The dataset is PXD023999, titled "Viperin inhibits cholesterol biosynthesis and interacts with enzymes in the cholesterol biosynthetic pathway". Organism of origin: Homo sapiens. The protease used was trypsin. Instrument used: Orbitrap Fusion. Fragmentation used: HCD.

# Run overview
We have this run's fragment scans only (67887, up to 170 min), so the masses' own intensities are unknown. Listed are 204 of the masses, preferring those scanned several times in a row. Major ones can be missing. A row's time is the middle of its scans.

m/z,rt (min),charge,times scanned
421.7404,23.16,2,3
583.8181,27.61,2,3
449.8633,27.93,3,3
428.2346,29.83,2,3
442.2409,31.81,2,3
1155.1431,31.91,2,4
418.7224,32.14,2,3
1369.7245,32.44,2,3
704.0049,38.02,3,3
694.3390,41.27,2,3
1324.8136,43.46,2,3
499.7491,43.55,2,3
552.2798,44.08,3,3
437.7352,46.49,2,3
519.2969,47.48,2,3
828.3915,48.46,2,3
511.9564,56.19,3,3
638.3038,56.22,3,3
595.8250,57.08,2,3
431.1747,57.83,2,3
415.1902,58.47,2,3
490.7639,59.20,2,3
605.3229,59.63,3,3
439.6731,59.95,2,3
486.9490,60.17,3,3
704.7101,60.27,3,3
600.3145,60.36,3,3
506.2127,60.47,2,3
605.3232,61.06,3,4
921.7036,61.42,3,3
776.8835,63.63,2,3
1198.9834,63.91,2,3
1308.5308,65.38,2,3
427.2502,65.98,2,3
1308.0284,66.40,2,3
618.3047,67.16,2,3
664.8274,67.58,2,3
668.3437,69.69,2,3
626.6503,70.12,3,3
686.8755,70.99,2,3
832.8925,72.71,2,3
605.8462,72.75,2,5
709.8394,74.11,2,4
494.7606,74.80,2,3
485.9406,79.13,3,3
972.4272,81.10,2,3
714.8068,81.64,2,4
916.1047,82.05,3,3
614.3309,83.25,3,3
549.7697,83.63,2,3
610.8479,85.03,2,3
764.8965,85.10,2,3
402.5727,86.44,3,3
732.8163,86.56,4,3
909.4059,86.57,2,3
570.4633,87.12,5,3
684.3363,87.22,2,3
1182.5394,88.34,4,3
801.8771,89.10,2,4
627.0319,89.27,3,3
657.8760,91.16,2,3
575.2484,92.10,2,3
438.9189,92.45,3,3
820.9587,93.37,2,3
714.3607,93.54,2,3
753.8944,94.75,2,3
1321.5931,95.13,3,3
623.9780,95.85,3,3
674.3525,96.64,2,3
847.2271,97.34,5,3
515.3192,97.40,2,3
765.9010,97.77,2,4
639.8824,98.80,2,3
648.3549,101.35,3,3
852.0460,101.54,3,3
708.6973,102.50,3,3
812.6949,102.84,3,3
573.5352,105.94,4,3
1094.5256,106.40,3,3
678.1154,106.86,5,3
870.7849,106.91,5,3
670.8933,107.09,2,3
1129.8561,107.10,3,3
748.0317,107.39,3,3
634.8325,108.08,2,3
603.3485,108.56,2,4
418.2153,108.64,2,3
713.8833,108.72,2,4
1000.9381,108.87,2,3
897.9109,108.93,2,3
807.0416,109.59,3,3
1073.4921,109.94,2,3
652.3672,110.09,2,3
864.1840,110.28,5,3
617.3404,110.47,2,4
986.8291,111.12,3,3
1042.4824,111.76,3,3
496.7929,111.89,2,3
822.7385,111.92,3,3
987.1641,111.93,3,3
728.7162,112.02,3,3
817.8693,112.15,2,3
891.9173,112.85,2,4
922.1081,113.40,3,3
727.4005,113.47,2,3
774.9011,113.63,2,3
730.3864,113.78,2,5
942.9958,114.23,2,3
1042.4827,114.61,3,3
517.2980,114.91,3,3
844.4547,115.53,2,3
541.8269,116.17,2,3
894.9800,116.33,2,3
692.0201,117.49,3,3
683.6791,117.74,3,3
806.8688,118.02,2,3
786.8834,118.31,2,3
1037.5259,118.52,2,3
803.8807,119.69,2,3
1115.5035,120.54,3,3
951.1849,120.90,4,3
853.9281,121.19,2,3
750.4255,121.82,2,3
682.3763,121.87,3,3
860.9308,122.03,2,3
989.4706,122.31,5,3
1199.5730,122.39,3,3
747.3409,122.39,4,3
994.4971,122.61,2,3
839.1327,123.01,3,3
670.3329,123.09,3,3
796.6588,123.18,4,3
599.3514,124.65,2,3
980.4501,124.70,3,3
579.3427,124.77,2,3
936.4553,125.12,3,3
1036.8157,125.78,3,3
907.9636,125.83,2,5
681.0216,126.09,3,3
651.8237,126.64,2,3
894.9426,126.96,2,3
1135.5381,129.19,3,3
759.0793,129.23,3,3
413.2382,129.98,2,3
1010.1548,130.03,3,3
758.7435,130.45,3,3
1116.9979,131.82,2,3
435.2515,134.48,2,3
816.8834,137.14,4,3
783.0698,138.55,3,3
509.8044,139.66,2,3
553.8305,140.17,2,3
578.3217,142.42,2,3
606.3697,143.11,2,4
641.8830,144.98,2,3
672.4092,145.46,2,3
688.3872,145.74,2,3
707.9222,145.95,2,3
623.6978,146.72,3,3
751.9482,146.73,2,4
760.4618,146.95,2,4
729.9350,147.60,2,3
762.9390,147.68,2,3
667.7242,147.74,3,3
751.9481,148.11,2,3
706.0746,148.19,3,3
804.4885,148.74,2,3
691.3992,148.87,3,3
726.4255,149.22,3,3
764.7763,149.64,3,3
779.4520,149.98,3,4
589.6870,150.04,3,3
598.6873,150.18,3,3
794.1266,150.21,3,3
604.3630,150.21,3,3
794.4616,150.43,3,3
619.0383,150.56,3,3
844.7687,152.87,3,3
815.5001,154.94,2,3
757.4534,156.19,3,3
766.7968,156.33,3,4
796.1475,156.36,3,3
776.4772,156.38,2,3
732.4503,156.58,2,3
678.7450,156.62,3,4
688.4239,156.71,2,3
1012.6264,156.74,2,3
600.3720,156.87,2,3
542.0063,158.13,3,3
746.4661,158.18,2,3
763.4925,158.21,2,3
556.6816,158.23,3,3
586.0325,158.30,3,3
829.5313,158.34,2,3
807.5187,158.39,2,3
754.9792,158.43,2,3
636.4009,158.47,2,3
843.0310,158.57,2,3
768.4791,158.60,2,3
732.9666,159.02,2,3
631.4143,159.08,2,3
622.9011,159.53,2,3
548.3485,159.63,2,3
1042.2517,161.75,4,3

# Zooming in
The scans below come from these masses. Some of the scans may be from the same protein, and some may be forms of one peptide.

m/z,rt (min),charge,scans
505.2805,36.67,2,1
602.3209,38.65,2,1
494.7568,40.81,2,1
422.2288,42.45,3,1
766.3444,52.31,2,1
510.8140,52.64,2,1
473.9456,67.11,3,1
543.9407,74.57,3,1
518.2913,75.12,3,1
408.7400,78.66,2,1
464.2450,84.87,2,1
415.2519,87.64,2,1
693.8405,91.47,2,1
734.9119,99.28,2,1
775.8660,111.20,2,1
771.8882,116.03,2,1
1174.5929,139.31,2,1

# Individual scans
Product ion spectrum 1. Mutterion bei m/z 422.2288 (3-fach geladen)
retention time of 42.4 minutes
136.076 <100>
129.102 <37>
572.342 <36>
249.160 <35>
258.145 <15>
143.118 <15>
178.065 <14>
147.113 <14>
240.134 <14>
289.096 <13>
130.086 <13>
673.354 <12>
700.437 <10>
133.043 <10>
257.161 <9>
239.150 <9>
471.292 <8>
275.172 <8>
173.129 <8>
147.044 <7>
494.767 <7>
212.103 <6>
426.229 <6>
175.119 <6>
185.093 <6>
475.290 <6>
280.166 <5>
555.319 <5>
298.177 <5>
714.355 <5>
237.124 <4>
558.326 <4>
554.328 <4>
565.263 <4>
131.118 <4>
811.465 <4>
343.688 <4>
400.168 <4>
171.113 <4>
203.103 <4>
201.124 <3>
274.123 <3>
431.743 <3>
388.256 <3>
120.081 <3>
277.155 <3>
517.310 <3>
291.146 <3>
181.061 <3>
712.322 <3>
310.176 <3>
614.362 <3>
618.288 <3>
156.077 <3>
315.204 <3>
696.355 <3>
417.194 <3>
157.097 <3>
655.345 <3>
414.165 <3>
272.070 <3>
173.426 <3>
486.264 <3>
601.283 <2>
Explained peaks: y1+ at 147.113 | y2+ at 275.172 | y3+ at 388.256 | y4+ at 475.290 | y5+ at 572.342 | y6+ at 700.437 | y8++ at 494.767 | b2+ at 277.155 | y1-H2O+ at 129.102 | y1-NH3+ at 130.086 | y2-H2O+ at 257.161 | y2-NH3+ at 258.145 | y5-H2O+ at 554.328 | y5-NH3+ at 555.319 | y7-NH3+ at 811.465 | a2+ at 249.160 | int. PS-CO at 157.097 | int. SI-CO at 173.129 | int. PS at 185.093 | int. SI at 201.124 | int. IC[Carbamidomethyl] at 274.123 | int. PSI-H2O at 280.166 | int. C[Carbamidomethyl]Q at 289.096 | int. PSI at 298.177 | int. C[Carbamidomethyl]QK at 417.194 | immonium C(cam) at 133.043 | immonium Y at 136.076
Candidate peptides:
  YIC[Carbamidomethyl]QKPSIQK (confidence 0.99)

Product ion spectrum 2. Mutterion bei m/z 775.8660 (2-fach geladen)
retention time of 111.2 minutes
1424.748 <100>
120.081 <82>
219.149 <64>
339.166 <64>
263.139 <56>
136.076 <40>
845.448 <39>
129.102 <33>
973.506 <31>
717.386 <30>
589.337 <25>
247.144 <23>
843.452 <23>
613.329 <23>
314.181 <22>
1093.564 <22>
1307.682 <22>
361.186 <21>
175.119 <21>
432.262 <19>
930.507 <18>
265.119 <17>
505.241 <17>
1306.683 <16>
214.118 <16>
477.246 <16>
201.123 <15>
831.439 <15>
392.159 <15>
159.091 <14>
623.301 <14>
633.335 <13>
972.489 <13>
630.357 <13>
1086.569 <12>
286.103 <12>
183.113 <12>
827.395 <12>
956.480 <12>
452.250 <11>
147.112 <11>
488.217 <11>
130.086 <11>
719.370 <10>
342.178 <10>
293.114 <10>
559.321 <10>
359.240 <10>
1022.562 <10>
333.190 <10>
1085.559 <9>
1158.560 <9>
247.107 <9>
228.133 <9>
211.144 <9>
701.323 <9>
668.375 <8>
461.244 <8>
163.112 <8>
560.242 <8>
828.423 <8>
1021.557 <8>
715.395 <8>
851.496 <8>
Explained peaks: no assignments
Candidate peptides: not identified

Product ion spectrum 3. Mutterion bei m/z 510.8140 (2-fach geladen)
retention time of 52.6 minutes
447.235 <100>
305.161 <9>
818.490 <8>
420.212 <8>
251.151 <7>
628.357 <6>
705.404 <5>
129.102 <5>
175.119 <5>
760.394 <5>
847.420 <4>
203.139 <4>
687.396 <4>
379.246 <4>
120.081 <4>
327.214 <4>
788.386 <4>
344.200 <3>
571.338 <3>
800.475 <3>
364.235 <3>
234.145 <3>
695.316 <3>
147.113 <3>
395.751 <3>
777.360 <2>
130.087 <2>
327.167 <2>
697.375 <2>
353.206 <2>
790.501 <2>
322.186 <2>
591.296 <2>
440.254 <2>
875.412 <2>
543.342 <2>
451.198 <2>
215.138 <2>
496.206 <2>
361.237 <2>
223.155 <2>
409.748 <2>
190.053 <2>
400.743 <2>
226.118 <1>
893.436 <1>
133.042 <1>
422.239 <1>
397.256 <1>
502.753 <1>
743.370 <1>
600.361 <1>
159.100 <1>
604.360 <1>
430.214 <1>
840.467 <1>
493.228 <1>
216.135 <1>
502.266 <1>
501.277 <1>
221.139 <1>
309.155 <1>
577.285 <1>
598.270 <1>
Explained peaks: y2+ at 203.139 | b3+ at 379.246 | b5+ at 604.360 | b6+ at 705.404 | b6++ at 353.206 | b7+ at 818.490 | b7++ at 409.748 | b3-H2O+ at 361.237 | b6-H2O+ at 687.396 | b6-H2O++ at 344.200 | b7-H2O+ at 800.475 | b7-H2O++ at 400.743
Candidate peptides:
  KIHPQTIIA (confidence 0.45)
  something unlisted (confidence 0.55)

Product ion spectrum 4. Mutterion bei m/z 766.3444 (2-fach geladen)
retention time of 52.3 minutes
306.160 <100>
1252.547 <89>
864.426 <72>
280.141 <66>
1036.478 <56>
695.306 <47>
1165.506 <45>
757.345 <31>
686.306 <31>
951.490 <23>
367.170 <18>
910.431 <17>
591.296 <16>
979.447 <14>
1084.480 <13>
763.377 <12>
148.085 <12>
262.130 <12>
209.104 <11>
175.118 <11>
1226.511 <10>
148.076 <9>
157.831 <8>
Explained peaks: y1+ at 175.118 | y2+ at 306.160 | y5+ at 591.296 | y7+ at 763.377 | y8+ at 864.426 | y9+ at 979.447 | y10+ at 1036.478 | y11+ at 1165.506 | y12+ at 1252.547 | y13++ at 695.306 | b3+ at 280.141 | b4+ at 367.170 | b13+ at 1226.511 | y13-H2O++ at 686.306 | b3-H2O+ at 262.130 | prec-H2O++ at 757.345 | int. AH at 209.104
Candidate peptides:
  AAHSEGN[Deamidated]TTAGLDMR (confidence 0.99)

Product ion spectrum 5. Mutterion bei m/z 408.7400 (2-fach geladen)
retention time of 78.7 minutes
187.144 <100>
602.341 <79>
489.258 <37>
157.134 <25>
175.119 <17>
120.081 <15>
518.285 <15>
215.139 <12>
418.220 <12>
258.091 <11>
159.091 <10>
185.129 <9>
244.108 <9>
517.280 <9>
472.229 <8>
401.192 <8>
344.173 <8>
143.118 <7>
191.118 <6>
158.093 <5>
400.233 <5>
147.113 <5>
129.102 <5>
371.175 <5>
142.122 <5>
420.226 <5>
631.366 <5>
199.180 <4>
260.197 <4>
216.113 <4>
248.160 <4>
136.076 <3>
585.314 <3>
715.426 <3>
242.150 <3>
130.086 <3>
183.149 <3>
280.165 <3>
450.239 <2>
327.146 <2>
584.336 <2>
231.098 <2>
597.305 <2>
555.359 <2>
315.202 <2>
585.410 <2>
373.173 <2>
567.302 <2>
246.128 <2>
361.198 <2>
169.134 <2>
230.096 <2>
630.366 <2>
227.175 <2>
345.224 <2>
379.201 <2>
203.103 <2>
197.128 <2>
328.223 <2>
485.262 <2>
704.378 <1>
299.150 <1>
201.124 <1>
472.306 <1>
Explained peaks: y1+ at 175.119 | y2+ at 361.198 | y3+ at 418.220 | y4+ at 489.258 | y5+ at 602.341 | y6+ at 715.426 | b2+ at 215.139 | b3+ at 328.223 | y1-NH3+ at 158.093 | y2-NH3+ at 344.173 | y3-NH3+ at 401.192 | y4-NH3+ at 472.229 | y5-NH3+ at 585.314 | b2-H2O+ at 197.128 | a2+ at 187.144 | int. IA-CO at 157.134 | int. IA at 185.129 | int. II-CO at 199.180 | int. GW-CO at 216.113 | int. II at 227.175 | int. IAG at 242.150 | int. GW at 244.108 | immonium W at 159.091
Candidate peptides:
  TIIAGWR (confidence 0.99)

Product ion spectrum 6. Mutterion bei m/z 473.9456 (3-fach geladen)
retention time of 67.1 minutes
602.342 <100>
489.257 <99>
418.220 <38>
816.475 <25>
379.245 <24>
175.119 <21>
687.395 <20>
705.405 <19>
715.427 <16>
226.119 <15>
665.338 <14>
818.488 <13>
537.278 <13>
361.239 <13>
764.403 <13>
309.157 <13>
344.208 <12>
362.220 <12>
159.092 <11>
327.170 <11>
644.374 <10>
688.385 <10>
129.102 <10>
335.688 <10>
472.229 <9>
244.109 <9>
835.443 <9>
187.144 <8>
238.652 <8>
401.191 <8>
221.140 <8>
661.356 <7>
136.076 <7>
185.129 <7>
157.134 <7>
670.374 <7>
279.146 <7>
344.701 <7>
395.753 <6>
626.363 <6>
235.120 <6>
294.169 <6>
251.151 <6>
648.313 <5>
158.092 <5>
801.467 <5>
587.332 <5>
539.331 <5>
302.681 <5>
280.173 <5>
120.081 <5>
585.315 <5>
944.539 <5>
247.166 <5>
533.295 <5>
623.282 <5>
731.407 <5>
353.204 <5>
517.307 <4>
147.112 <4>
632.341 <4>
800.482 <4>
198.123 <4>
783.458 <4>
Against scan 5, this peptide measures about 603.35 Da heavier. The peaks in common include that scan's y1+, y3+, y4+, y5+ and y6+. Shifted by that mass: that scan's b2+ to 818.488 (b7+ here).
Explained peaks: y1+ at 175.119 | y3+ at 418.220 | y4+ at 489.257 | y5+ at 602.342 | y6+ at 715.427 | y7+ at 816.475 | y8+ at 944.539 | b3+ at 379.245 | b4++ at 238.652 | b5++ at 302.681 | b6+ at 705.405 | b6++ at 353.204 | b7+ at 818.488 | y1-NH3+ at 158.092 | y3-NH3+ at 401.191 | y4-NH3+ at 472.229 | y5-NH3+ at 585.315 | b3-H2O+ at 361.239 | b3-NH3+ at 362.220 | b5-NH3+ at 587.332 | b5-NH3++ at 294.169 | b6-H2O+ at 687.395 | b6-NH3+ at 688.385 | b7-H2O+ at 800.482 | b7-NH3+ at 801.467 | int. PQ-CO at 198.123 | int. PQ at 226.119 | int. HP at 235.120 | int. GW at 244.109 | int. IH at 251.151 | immonium W at 159.092
Candidate peptides:
  KIHPQTIIAGWR (confidence 0.99)
Looks chimeric with: LAVQFTNR [z=2] - b2+ at 185.129 | y4+ at 537.278 | y5+ at 665.338 | y6+ at 764.403 | y7+ at 835.443

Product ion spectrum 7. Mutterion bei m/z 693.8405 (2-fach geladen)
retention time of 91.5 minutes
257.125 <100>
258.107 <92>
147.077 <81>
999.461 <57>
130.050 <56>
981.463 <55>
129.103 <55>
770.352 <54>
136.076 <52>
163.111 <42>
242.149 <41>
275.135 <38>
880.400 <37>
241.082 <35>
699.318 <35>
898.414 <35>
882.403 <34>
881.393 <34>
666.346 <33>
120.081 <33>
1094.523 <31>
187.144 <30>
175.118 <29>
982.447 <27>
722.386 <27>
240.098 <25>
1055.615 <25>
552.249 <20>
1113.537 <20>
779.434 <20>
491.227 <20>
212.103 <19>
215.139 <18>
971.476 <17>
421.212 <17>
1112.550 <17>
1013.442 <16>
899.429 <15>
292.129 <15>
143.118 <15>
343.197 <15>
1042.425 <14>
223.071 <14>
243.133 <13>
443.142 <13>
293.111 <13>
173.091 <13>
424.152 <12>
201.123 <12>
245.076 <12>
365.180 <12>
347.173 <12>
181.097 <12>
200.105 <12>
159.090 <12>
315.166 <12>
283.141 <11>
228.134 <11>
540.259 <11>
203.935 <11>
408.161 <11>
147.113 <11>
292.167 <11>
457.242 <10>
Explained peaks: y1+ at 147.077 | y2+ at 275.135 | b2+ at 292.167 | b3+ at 421.212 | b4+ at 552.249 | b5+ at 699.318 | b6+ at 770.352 | b7+ at 898.414 | b8+ at 999.461 | b9+ at 1112.550 | y1-NH3+ at 130.050 | y2-H2O+ at 257.125 | y2-NH3+ at 258.107 | b7-H2O+ at 880.400 | b7-NH3+ at 881.393 | b8-H2O++ at 491.227 | int. TL-CO at 187.144 | int. AQ at 200.105 | int. TL at 215.139 | int. LQ at 242.149 | int. YE at 293.111 | int. QTL at 343.197 | int. FAQ at 347.173 | int. EMF at 408.161 | int. YEM at 424.152 | immonium F at 120.081 | immonium Y at 136.076 | b7-NH3+ isotope at 882.403
Candidate peptides:
  KYEMFAQTLQQ (confidence 0.99)

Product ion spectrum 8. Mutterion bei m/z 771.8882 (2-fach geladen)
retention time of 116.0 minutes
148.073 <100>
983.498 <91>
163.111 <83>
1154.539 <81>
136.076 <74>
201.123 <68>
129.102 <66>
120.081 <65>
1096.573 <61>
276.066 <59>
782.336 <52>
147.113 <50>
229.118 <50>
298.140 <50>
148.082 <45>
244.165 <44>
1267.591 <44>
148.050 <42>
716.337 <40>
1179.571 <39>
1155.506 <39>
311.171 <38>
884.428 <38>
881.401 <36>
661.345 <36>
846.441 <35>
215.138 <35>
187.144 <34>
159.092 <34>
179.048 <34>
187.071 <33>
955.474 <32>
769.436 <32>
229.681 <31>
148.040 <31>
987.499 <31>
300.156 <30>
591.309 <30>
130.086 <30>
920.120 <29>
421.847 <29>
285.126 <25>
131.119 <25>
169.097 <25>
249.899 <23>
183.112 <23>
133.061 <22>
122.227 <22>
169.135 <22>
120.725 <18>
Explained peaks: no assignments
Candidate peptides: none found

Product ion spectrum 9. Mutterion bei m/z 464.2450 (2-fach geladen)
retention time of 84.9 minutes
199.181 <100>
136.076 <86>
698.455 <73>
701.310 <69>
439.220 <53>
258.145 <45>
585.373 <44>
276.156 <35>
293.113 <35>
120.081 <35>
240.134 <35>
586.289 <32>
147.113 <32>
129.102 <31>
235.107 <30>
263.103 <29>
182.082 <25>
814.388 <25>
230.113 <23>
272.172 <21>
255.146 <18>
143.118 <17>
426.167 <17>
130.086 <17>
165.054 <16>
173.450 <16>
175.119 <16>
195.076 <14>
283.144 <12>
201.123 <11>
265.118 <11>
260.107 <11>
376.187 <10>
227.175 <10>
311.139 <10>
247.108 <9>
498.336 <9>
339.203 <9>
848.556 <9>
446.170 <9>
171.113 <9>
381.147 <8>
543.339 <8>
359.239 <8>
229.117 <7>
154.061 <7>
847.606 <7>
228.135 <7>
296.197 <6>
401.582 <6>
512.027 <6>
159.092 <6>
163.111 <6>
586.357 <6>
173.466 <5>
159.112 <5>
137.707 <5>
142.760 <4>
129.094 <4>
Explained peaks: y1+ at 147.113 | y2+ at 276.156 | y3+ at 439.220 | y4+ at 586.289 | y5+ at 701.310 | b2+ at 227.175 | y1-H2O+ at 129.102 | y1-NH3+ at 130.086 | y2-H2O+ at 258.145 | a2+ at 199.181 | int. ID-CO at 201.123 | int. ID at 229.117 | int. DF-CO at 235.107 | int. DF at 263.103 | int. YE-CO at 265.118 | int. FY-CO at 283.144 | int. YE at 293.113 | int. FY at 311.139 | int. IDF at 376.187 | int. DFY at 426.167 | immonium F at 120.081 | immonium Y at 136.076
Candidate peptides:
  LIDFYEK (confidence 0.98)

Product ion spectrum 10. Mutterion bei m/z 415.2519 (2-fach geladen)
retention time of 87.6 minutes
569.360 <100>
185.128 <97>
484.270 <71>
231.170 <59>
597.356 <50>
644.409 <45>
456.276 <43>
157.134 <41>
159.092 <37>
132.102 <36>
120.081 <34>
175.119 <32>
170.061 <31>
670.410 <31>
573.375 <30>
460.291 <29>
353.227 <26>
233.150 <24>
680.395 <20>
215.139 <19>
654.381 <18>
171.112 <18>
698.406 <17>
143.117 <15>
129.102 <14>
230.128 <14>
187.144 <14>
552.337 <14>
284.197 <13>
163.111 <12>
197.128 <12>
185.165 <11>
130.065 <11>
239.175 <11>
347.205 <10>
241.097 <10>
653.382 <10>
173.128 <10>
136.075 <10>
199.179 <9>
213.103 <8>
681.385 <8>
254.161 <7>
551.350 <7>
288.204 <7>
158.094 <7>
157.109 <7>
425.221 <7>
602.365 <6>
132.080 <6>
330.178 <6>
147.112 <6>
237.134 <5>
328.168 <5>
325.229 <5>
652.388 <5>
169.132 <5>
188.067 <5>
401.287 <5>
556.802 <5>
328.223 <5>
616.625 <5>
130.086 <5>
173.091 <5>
Explained peaks: y1+ at 132.102 | y2+ at 233.150 | b2+ at 254.161 | b3+ at 353.227 | b4+ at 484.270 | b5+ at 597.356 | b6+ at 698.406 | y2-H2O+ at 215.139 | y3-H2O+ at 328.223 | b2-NH3+ at 237.134 | b6-H2O+ at 680.395 | b6-NH3+ at 681.385 | a4+ at 456.276 | a5+ at 569.360 | a6+ at 670.410 | int. PVM at 328.168
Candidate peptides:
  RPVMLTL (confidence 0.95)

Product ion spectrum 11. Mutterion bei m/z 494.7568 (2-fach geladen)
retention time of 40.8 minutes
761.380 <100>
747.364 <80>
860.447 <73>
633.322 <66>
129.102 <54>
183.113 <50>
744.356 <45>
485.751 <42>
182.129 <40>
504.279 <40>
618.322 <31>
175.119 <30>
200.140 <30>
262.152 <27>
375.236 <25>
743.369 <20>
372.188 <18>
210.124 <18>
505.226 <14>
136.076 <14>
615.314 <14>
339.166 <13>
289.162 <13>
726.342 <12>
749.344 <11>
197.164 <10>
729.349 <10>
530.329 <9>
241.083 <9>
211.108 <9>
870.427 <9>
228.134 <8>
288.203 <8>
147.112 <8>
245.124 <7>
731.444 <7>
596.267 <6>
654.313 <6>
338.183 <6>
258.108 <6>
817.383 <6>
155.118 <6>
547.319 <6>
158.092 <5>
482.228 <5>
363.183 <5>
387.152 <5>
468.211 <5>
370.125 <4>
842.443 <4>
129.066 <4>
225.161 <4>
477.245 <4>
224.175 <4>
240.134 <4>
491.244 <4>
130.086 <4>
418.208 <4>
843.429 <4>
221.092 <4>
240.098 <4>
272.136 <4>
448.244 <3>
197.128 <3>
Explained peaks: y1+ at 175.119 | y2+ at 262.152 | y3+ at 375.236 | y4+ at 504.279 | y5+ at 633.322 | y6+ at 761.380 | y7+ at 860.447 | b2+ at 228.134 | y1-NH3+ at 158.092 | y2-NH3+ at 245.124 | y5-H2O+ at 615.314 | y6-H2O+ at 743.369 | y6-NH3+ at 744.356 | y6-H2O++ at 372.188 | y7-H2O+ at 842.443 | y7-NH3+ at 843.429 | b2-H2O+ at 210.124 | b2-NH3+ at 211.108 | b3-H2O+ at 338.183 | b3-NH3+ at 339.166 | b4-NH3+ at 468.211 | b5-H2O+ at 596.267 | a2+ at 200.140 | prec-H2O++ at 485.751 | int. QE-H2O at 240.098 | int. QE at 258.108 | int. QEE at 387.152
Candidate peptides:
  QVQEEISR (confidence 0.99)

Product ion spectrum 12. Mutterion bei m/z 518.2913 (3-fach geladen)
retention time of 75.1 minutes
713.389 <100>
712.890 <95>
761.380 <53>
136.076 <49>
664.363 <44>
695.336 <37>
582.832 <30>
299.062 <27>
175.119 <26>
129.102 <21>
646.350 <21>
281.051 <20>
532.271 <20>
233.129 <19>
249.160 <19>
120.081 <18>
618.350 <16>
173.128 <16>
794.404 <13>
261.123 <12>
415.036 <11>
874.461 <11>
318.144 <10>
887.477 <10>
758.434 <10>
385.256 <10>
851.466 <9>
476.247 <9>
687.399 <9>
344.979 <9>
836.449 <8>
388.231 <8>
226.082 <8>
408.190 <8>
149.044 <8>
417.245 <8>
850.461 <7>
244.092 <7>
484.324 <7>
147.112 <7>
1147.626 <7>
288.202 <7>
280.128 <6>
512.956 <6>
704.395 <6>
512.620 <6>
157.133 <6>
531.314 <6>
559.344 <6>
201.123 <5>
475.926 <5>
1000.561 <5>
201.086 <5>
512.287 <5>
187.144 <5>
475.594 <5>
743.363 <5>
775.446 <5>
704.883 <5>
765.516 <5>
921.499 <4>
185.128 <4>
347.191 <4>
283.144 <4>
Explained peaks: y1+ at 175.119 | y2+ at 288.202 | y3+ at 385.256 | y6++ at 388.231 | y9++ at 582.832 | y10++ at 664.363 | y11++ at 712.890 | y11+++ at 475.594 | y5-NH3+ at 687.399 | y6-NH3+ at 758.434 | y7-NH3+ at 887.477 | y8-NH3+ at 1000.561 | y9-NH3+ at 1147.626 | b6-NH3+ at 761.380 | prec-H2O+++ at 512.287 | prec-NH3+++ at 512.620 | int. EA at 201.086 | int. PY-CO at 233.129 | int. PY at 261.123 | int. PYF at 408.190 | immonium F at 120.081 | immonium Y at 136.076 | y11+++ isotope at 475.926 | prec-NH3+++ isotope at 512.956 | y11++ isotope at 713.389
Candidate peptides:
  KPYFLEAYRPIR (confidence 0.99)

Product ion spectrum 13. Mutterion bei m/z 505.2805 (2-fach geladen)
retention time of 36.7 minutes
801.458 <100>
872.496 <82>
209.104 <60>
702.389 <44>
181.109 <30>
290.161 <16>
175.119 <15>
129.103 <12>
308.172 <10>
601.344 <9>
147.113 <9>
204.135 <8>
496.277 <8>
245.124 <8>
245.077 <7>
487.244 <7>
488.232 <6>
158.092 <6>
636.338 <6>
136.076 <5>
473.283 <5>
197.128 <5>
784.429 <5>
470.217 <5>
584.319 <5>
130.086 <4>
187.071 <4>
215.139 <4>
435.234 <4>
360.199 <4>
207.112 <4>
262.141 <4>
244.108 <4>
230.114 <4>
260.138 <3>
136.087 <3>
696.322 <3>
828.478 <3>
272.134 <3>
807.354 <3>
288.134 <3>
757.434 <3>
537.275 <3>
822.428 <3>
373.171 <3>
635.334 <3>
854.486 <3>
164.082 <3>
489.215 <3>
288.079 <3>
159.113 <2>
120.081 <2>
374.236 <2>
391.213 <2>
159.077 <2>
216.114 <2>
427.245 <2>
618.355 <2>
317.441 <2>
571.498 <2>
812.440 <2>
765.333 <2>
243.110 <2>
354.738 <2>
Explained peaks: y1+ at 175.119 | y3+ at 360.199 | y4+ at 473.283 | y5+ at 601.344 | y6+ at 702.389 | y7+ at 801.458 | y8+ at 872.496 | b2+ at 209.104 | b3+ at 308.172 | b5+ at 537.275 | y1-NH3+ at 158.092 | y2-NH3+ at 272.134 | y5-NH3+ at 584.319 | y7-NH3+ at 784.429 | y8-H2O+ at 854.486 | b3-H2O+ at 290.161 | b4-H2O+ at 391.213 | b5-H2O++ at 260.138 | a2+ at 181.109 | prec-H2O++ at 496.277 | int. TQ at 230.114
Candidate peptides:
  HAVTQLANR (confidence 0.99)

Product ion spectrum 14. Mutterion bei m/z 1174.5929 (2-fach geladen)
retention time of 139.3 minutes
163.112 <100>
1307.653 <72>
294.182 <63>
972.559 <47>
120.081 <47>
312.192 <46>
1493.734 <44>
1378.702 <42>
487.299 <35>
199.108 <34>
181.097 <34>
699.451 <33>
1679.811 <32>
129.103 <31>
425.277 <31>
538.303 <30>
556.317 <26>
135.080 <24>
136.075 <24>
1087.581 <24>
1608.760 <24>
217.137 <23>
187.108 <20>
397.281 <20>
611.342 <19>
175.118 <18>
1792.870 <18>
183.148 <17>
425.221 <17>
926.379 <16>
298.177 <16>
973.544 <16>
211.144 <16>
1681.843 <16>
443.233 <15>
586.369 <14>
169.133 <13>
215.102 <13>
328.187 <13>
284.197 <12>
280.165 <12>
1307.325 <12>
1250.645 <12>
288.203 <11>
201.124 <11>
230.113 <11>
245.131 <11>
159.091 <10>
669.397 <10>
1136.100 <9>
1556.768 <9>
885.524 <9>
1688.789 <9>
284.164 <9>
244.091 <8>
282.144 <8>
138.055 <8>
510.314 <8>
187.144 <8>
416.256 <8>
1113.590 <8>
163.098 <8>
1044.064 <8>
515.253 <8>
Explained peaks: y1+ at 175.118 | y2+ at 288.203 | y3+ at 416.256 | y4+ at 487.299 | y5+ at 586.369 | y6+ at 699.451 | y8+ at 885.524 | y9+ at 972.559 | y10+ at 1087.581 | y11+ at 1250.645 | y12+ at 1307.653 | y13+ at 1378.702 | y14+ at 1493.734 | y15+ at 1608.760 | y16+ at 1679.811 | y17+ at 1792.870 | b2+ at 245.131 | b4+ at 443.233 | b5+ at 556.317 | b6+ at 669.397 | b4-H2O+ at 425.221 | b5-H2O+ at 538.303 | a2+ at 217.137 | int. PT-H2O at 181.097 | int. LP-CO at 183.148 | int. PT at 199.108 | int. LP at 211.144 | int. N[Deamidated]AG at 244.091 | int. LVA at 284.197 | int. LPT-H2O at 294.182 | int. LPT at 312.192 | int. DLV at 328.187 | int. LPTI at 425.277 | int. PTIIAD at 611.342 | immonium Y at 136.075
Candidate peptides:
  MLPTIIADN[Deamidated]AGYDSADLVAQLR (confidence 0.99)

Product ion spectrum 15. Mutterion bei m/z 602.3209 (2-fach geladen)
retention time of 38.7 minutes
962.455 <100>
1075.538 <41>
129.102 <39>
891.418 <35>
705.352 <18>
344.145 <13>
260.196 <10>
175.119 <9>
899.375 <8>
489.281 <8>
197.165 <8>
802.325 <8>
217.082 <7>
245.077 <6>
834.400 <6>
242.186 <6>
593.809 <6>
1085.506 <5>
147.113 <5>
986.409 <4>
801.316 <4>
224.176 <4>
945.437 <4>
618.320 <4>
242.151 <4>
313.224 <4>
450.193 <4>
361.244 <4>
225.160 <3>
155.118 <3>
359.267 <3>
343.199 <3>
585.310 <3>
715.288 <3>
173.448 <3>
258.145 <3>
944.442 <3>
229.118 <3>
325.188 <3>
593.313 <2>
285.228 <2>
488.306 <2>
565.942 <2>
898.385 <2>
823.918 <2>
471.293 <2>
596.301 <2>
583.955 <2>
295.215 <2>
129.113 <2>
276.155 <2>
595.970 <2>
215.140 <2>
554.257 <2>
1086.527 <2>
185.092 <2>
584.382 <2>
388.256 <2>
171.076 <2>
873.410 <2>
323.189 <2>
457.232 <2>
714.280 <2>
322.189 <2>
Explained peaks: y1+ at 175.119 | y4+ at 489.281 | y5+ at 618.320 | y6+ at 705.352 | y7+ at 834.400 | y8+ at 891.418 | y9+ at 962.455 | y10+ at 1075.538 | b2+ at 242.186 | b3+ at 313.224 | y8-H2O+ at 873.410 | y9-H2O+ at 944.442 | y9-NH3+ at 945.437 | b2-H2O+ at 224.176 | b2-NH3+ at 225.160 | b3-H2O+ at 295.215 | a3+ at 285.228 | prec-H2O++ at 593.313 | prec-NH3++ at 593.809 | int. ES at 217.082 | int. LAG at 242.151 | immonium R at 129.113
Candidate peptides:
  KLAGESESNLR (confidence 0.99)

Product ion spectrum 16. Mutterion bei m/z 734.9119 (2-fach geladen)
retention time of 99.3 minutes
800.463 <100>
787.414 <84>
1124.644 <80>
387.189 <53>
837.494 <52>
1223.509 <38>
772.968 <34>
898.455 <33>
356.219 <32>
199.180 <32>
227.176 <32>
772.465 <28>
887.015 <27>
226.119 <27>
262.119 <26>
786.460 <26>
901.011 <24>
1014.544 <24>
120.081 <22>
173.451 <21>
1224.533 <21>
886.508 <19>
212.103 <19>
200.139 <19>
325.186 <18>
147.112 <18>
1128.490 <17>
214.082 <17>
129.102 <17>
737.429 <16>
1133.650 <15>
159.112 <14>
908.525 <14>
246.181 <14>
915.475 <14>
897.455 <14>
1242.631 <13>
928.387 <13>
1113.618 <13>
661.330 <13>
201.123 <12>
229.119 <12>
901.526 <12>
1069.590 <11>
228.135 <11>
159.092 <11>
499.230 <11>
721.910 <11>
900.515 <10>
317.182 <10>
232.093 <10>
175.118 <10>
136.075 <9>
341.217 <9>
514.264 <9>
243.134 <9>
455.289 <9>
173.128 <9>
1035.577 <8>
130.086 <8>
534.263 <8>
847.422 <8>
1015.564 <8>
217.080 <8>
Explained peaks: y1+ at 147.112 | y7+ at 787.414 | y8+ at 915.475 | y9+ at 1014.544 | y10+ at 1113.618 | b2+ at 227.176 | b3+ at 356.219 | b4+ at 455.289 | y1-H2O+ at 129.102 | y1-NH3+ at 130.086 | y2-H2O+ at 200.139 | y2-NH3+ at 201.123 | y8-NH3+ at 898.455 | a2+ at 199.180 | int. VQP at 325.186
Candidate peptides:
  LLEVVQPC[Carbamidomethyl]LQAAK (confidence 0.90)

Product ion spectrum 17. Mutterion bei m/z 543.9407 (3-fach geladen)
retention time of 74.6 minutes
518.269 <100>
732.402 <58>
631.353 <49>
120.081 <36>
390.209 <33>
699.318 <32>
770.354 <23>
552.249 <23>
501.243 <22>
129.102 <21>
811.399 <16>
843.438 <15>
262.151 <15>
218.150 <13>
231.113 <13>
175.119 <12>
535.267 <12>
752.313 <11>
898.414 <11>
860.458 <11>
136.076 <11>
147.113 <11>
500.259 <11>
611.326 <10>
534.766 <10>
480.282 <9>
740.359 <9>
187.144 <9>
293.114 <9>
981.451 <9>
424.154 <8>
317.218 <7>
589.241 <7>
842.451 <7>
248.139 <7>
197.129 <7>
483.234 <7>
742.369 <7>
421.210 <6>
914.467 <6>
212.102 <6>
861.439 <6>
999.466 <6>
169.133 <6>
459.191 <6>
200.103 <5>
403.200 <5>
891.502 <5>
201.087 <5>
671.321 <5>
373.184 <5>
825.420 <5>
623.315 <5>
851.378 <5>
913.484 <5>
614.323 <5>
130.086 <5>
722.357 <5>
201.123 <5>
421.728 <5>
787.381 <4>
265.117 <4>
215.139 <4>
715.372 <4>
Relative to scan 7, the neutral mass is about 243.13 Da heavier. Shared peaks include that scan's b3+, b4+, b5+, b6+, b7+ and b8+. Moved by the same mass: scan 7's y1+ to 390.209 (y3+ here), y2+ to 518.269 (y4+ here).
Explained peaks: y1+ at 175.119 | y2+ at 262.151 | y3+ at 390.209 | y4+ at 518.269 | y5+ at 631.353 | y6+ at 732.402 | y7+ at 860.458 | b3+ at 421.210 | b4+ at 552.249 | b5+ at 699.318 | b6+ at 770.354 | b7+ at 898.414 | b8+ at 999.466 | y3-NH3+ at 373.184 | y4-H2O+ at 500.259 | y4-NH3+ at 501.243 | y5-NH3+ at 614.323 | y6-NH3+ at 715.372 | y7-H2O+ at 842.451 | y7-NH3+ at 843.438 | y7-H2O++ at 421.728 | y8-H2O+ at 913.484 | y8-NH3+ at 914.467 | b3-H2O+ at 403.200 | b8-H2O+ at 981.451 | a5+ at 671.321 | int. TL-CO at 187.144 | int. TL-H2O at 197.129 | int. AQ at 200.103 | int. TL at 215.139 | int. YE-CO at 265.117 | int. YE at 293.114 | int. YEM at 424.154 | immonium F at 120.081 | immonium Y at 136.076
Candidate peptides:
  KYEMFAQTLQQSR (confidence 0.99)

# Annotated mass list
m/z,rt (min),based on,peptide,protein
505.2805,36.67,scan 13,HAVTQLANR,CCT2
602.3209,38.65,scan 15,KLAGESESNLR,VCP
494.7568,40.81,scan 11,QVQEEISR,NUP58
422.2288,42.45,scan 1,YIC[Carbamidomethyl]QKPSIQK,HUWE1
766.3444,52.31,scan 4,AAHSEGN[Deamidated]TTAGLDMR,CCT2
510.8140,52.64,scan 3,KIHPQTIIA (only a guess),"CCT2, if the peptide is right"
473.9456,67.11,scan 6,KIHPQTIIAGWR,CCT2
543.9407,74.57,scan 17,KYEMFAQTLQQSR,VCP
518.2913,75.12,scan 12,KPYFLEAYRPIR,VCP
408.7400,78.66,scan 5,TIIAGWR,CCT2
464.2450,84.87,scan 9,LIDFYEK,HUWE1 (or a close relative)
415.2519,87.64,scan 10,RPVMLTL,HUWE1
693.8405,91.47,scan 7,KYEMFAQTLQQ,VCP
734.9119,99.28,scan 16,LLEVVQPC[Carbamidomethyl]LQAAK,HUWE1
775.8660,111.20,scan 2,unknown,-
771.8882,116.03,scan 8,unknown,-
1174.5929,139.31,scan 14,MLPTIIADN[Deamidated]AGYDSADLVAQLR,CCT2

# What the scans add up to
- Scans 1, 9, 10 and 16: 4 peptides of E3 ubiquitin-protein ligase HUWE1 (HUWE1, Q7Z6Z7). These scans cover residues 697-706, 1560-1572, 1589-1595 and 1676-1682 of its 4374 residues. 1 of the peptides could also come from a close relative.
- Scans 4, 5, 6, 13 and 14: 5 peptides of T-complex protein 1 subunit beta (CCT2, P78371). These scans cover residues 120-131, 419-427 and 445-481 of its 535 residues. Scan 3 may belong here too.
- Scans 7, 12, 15 and 17: 4 peptides of Transitional endoplasmic reticulum ATPase (VCP, P55072). These scans cover residues 136-147, 277-287 and 754-766 of its 806 residues.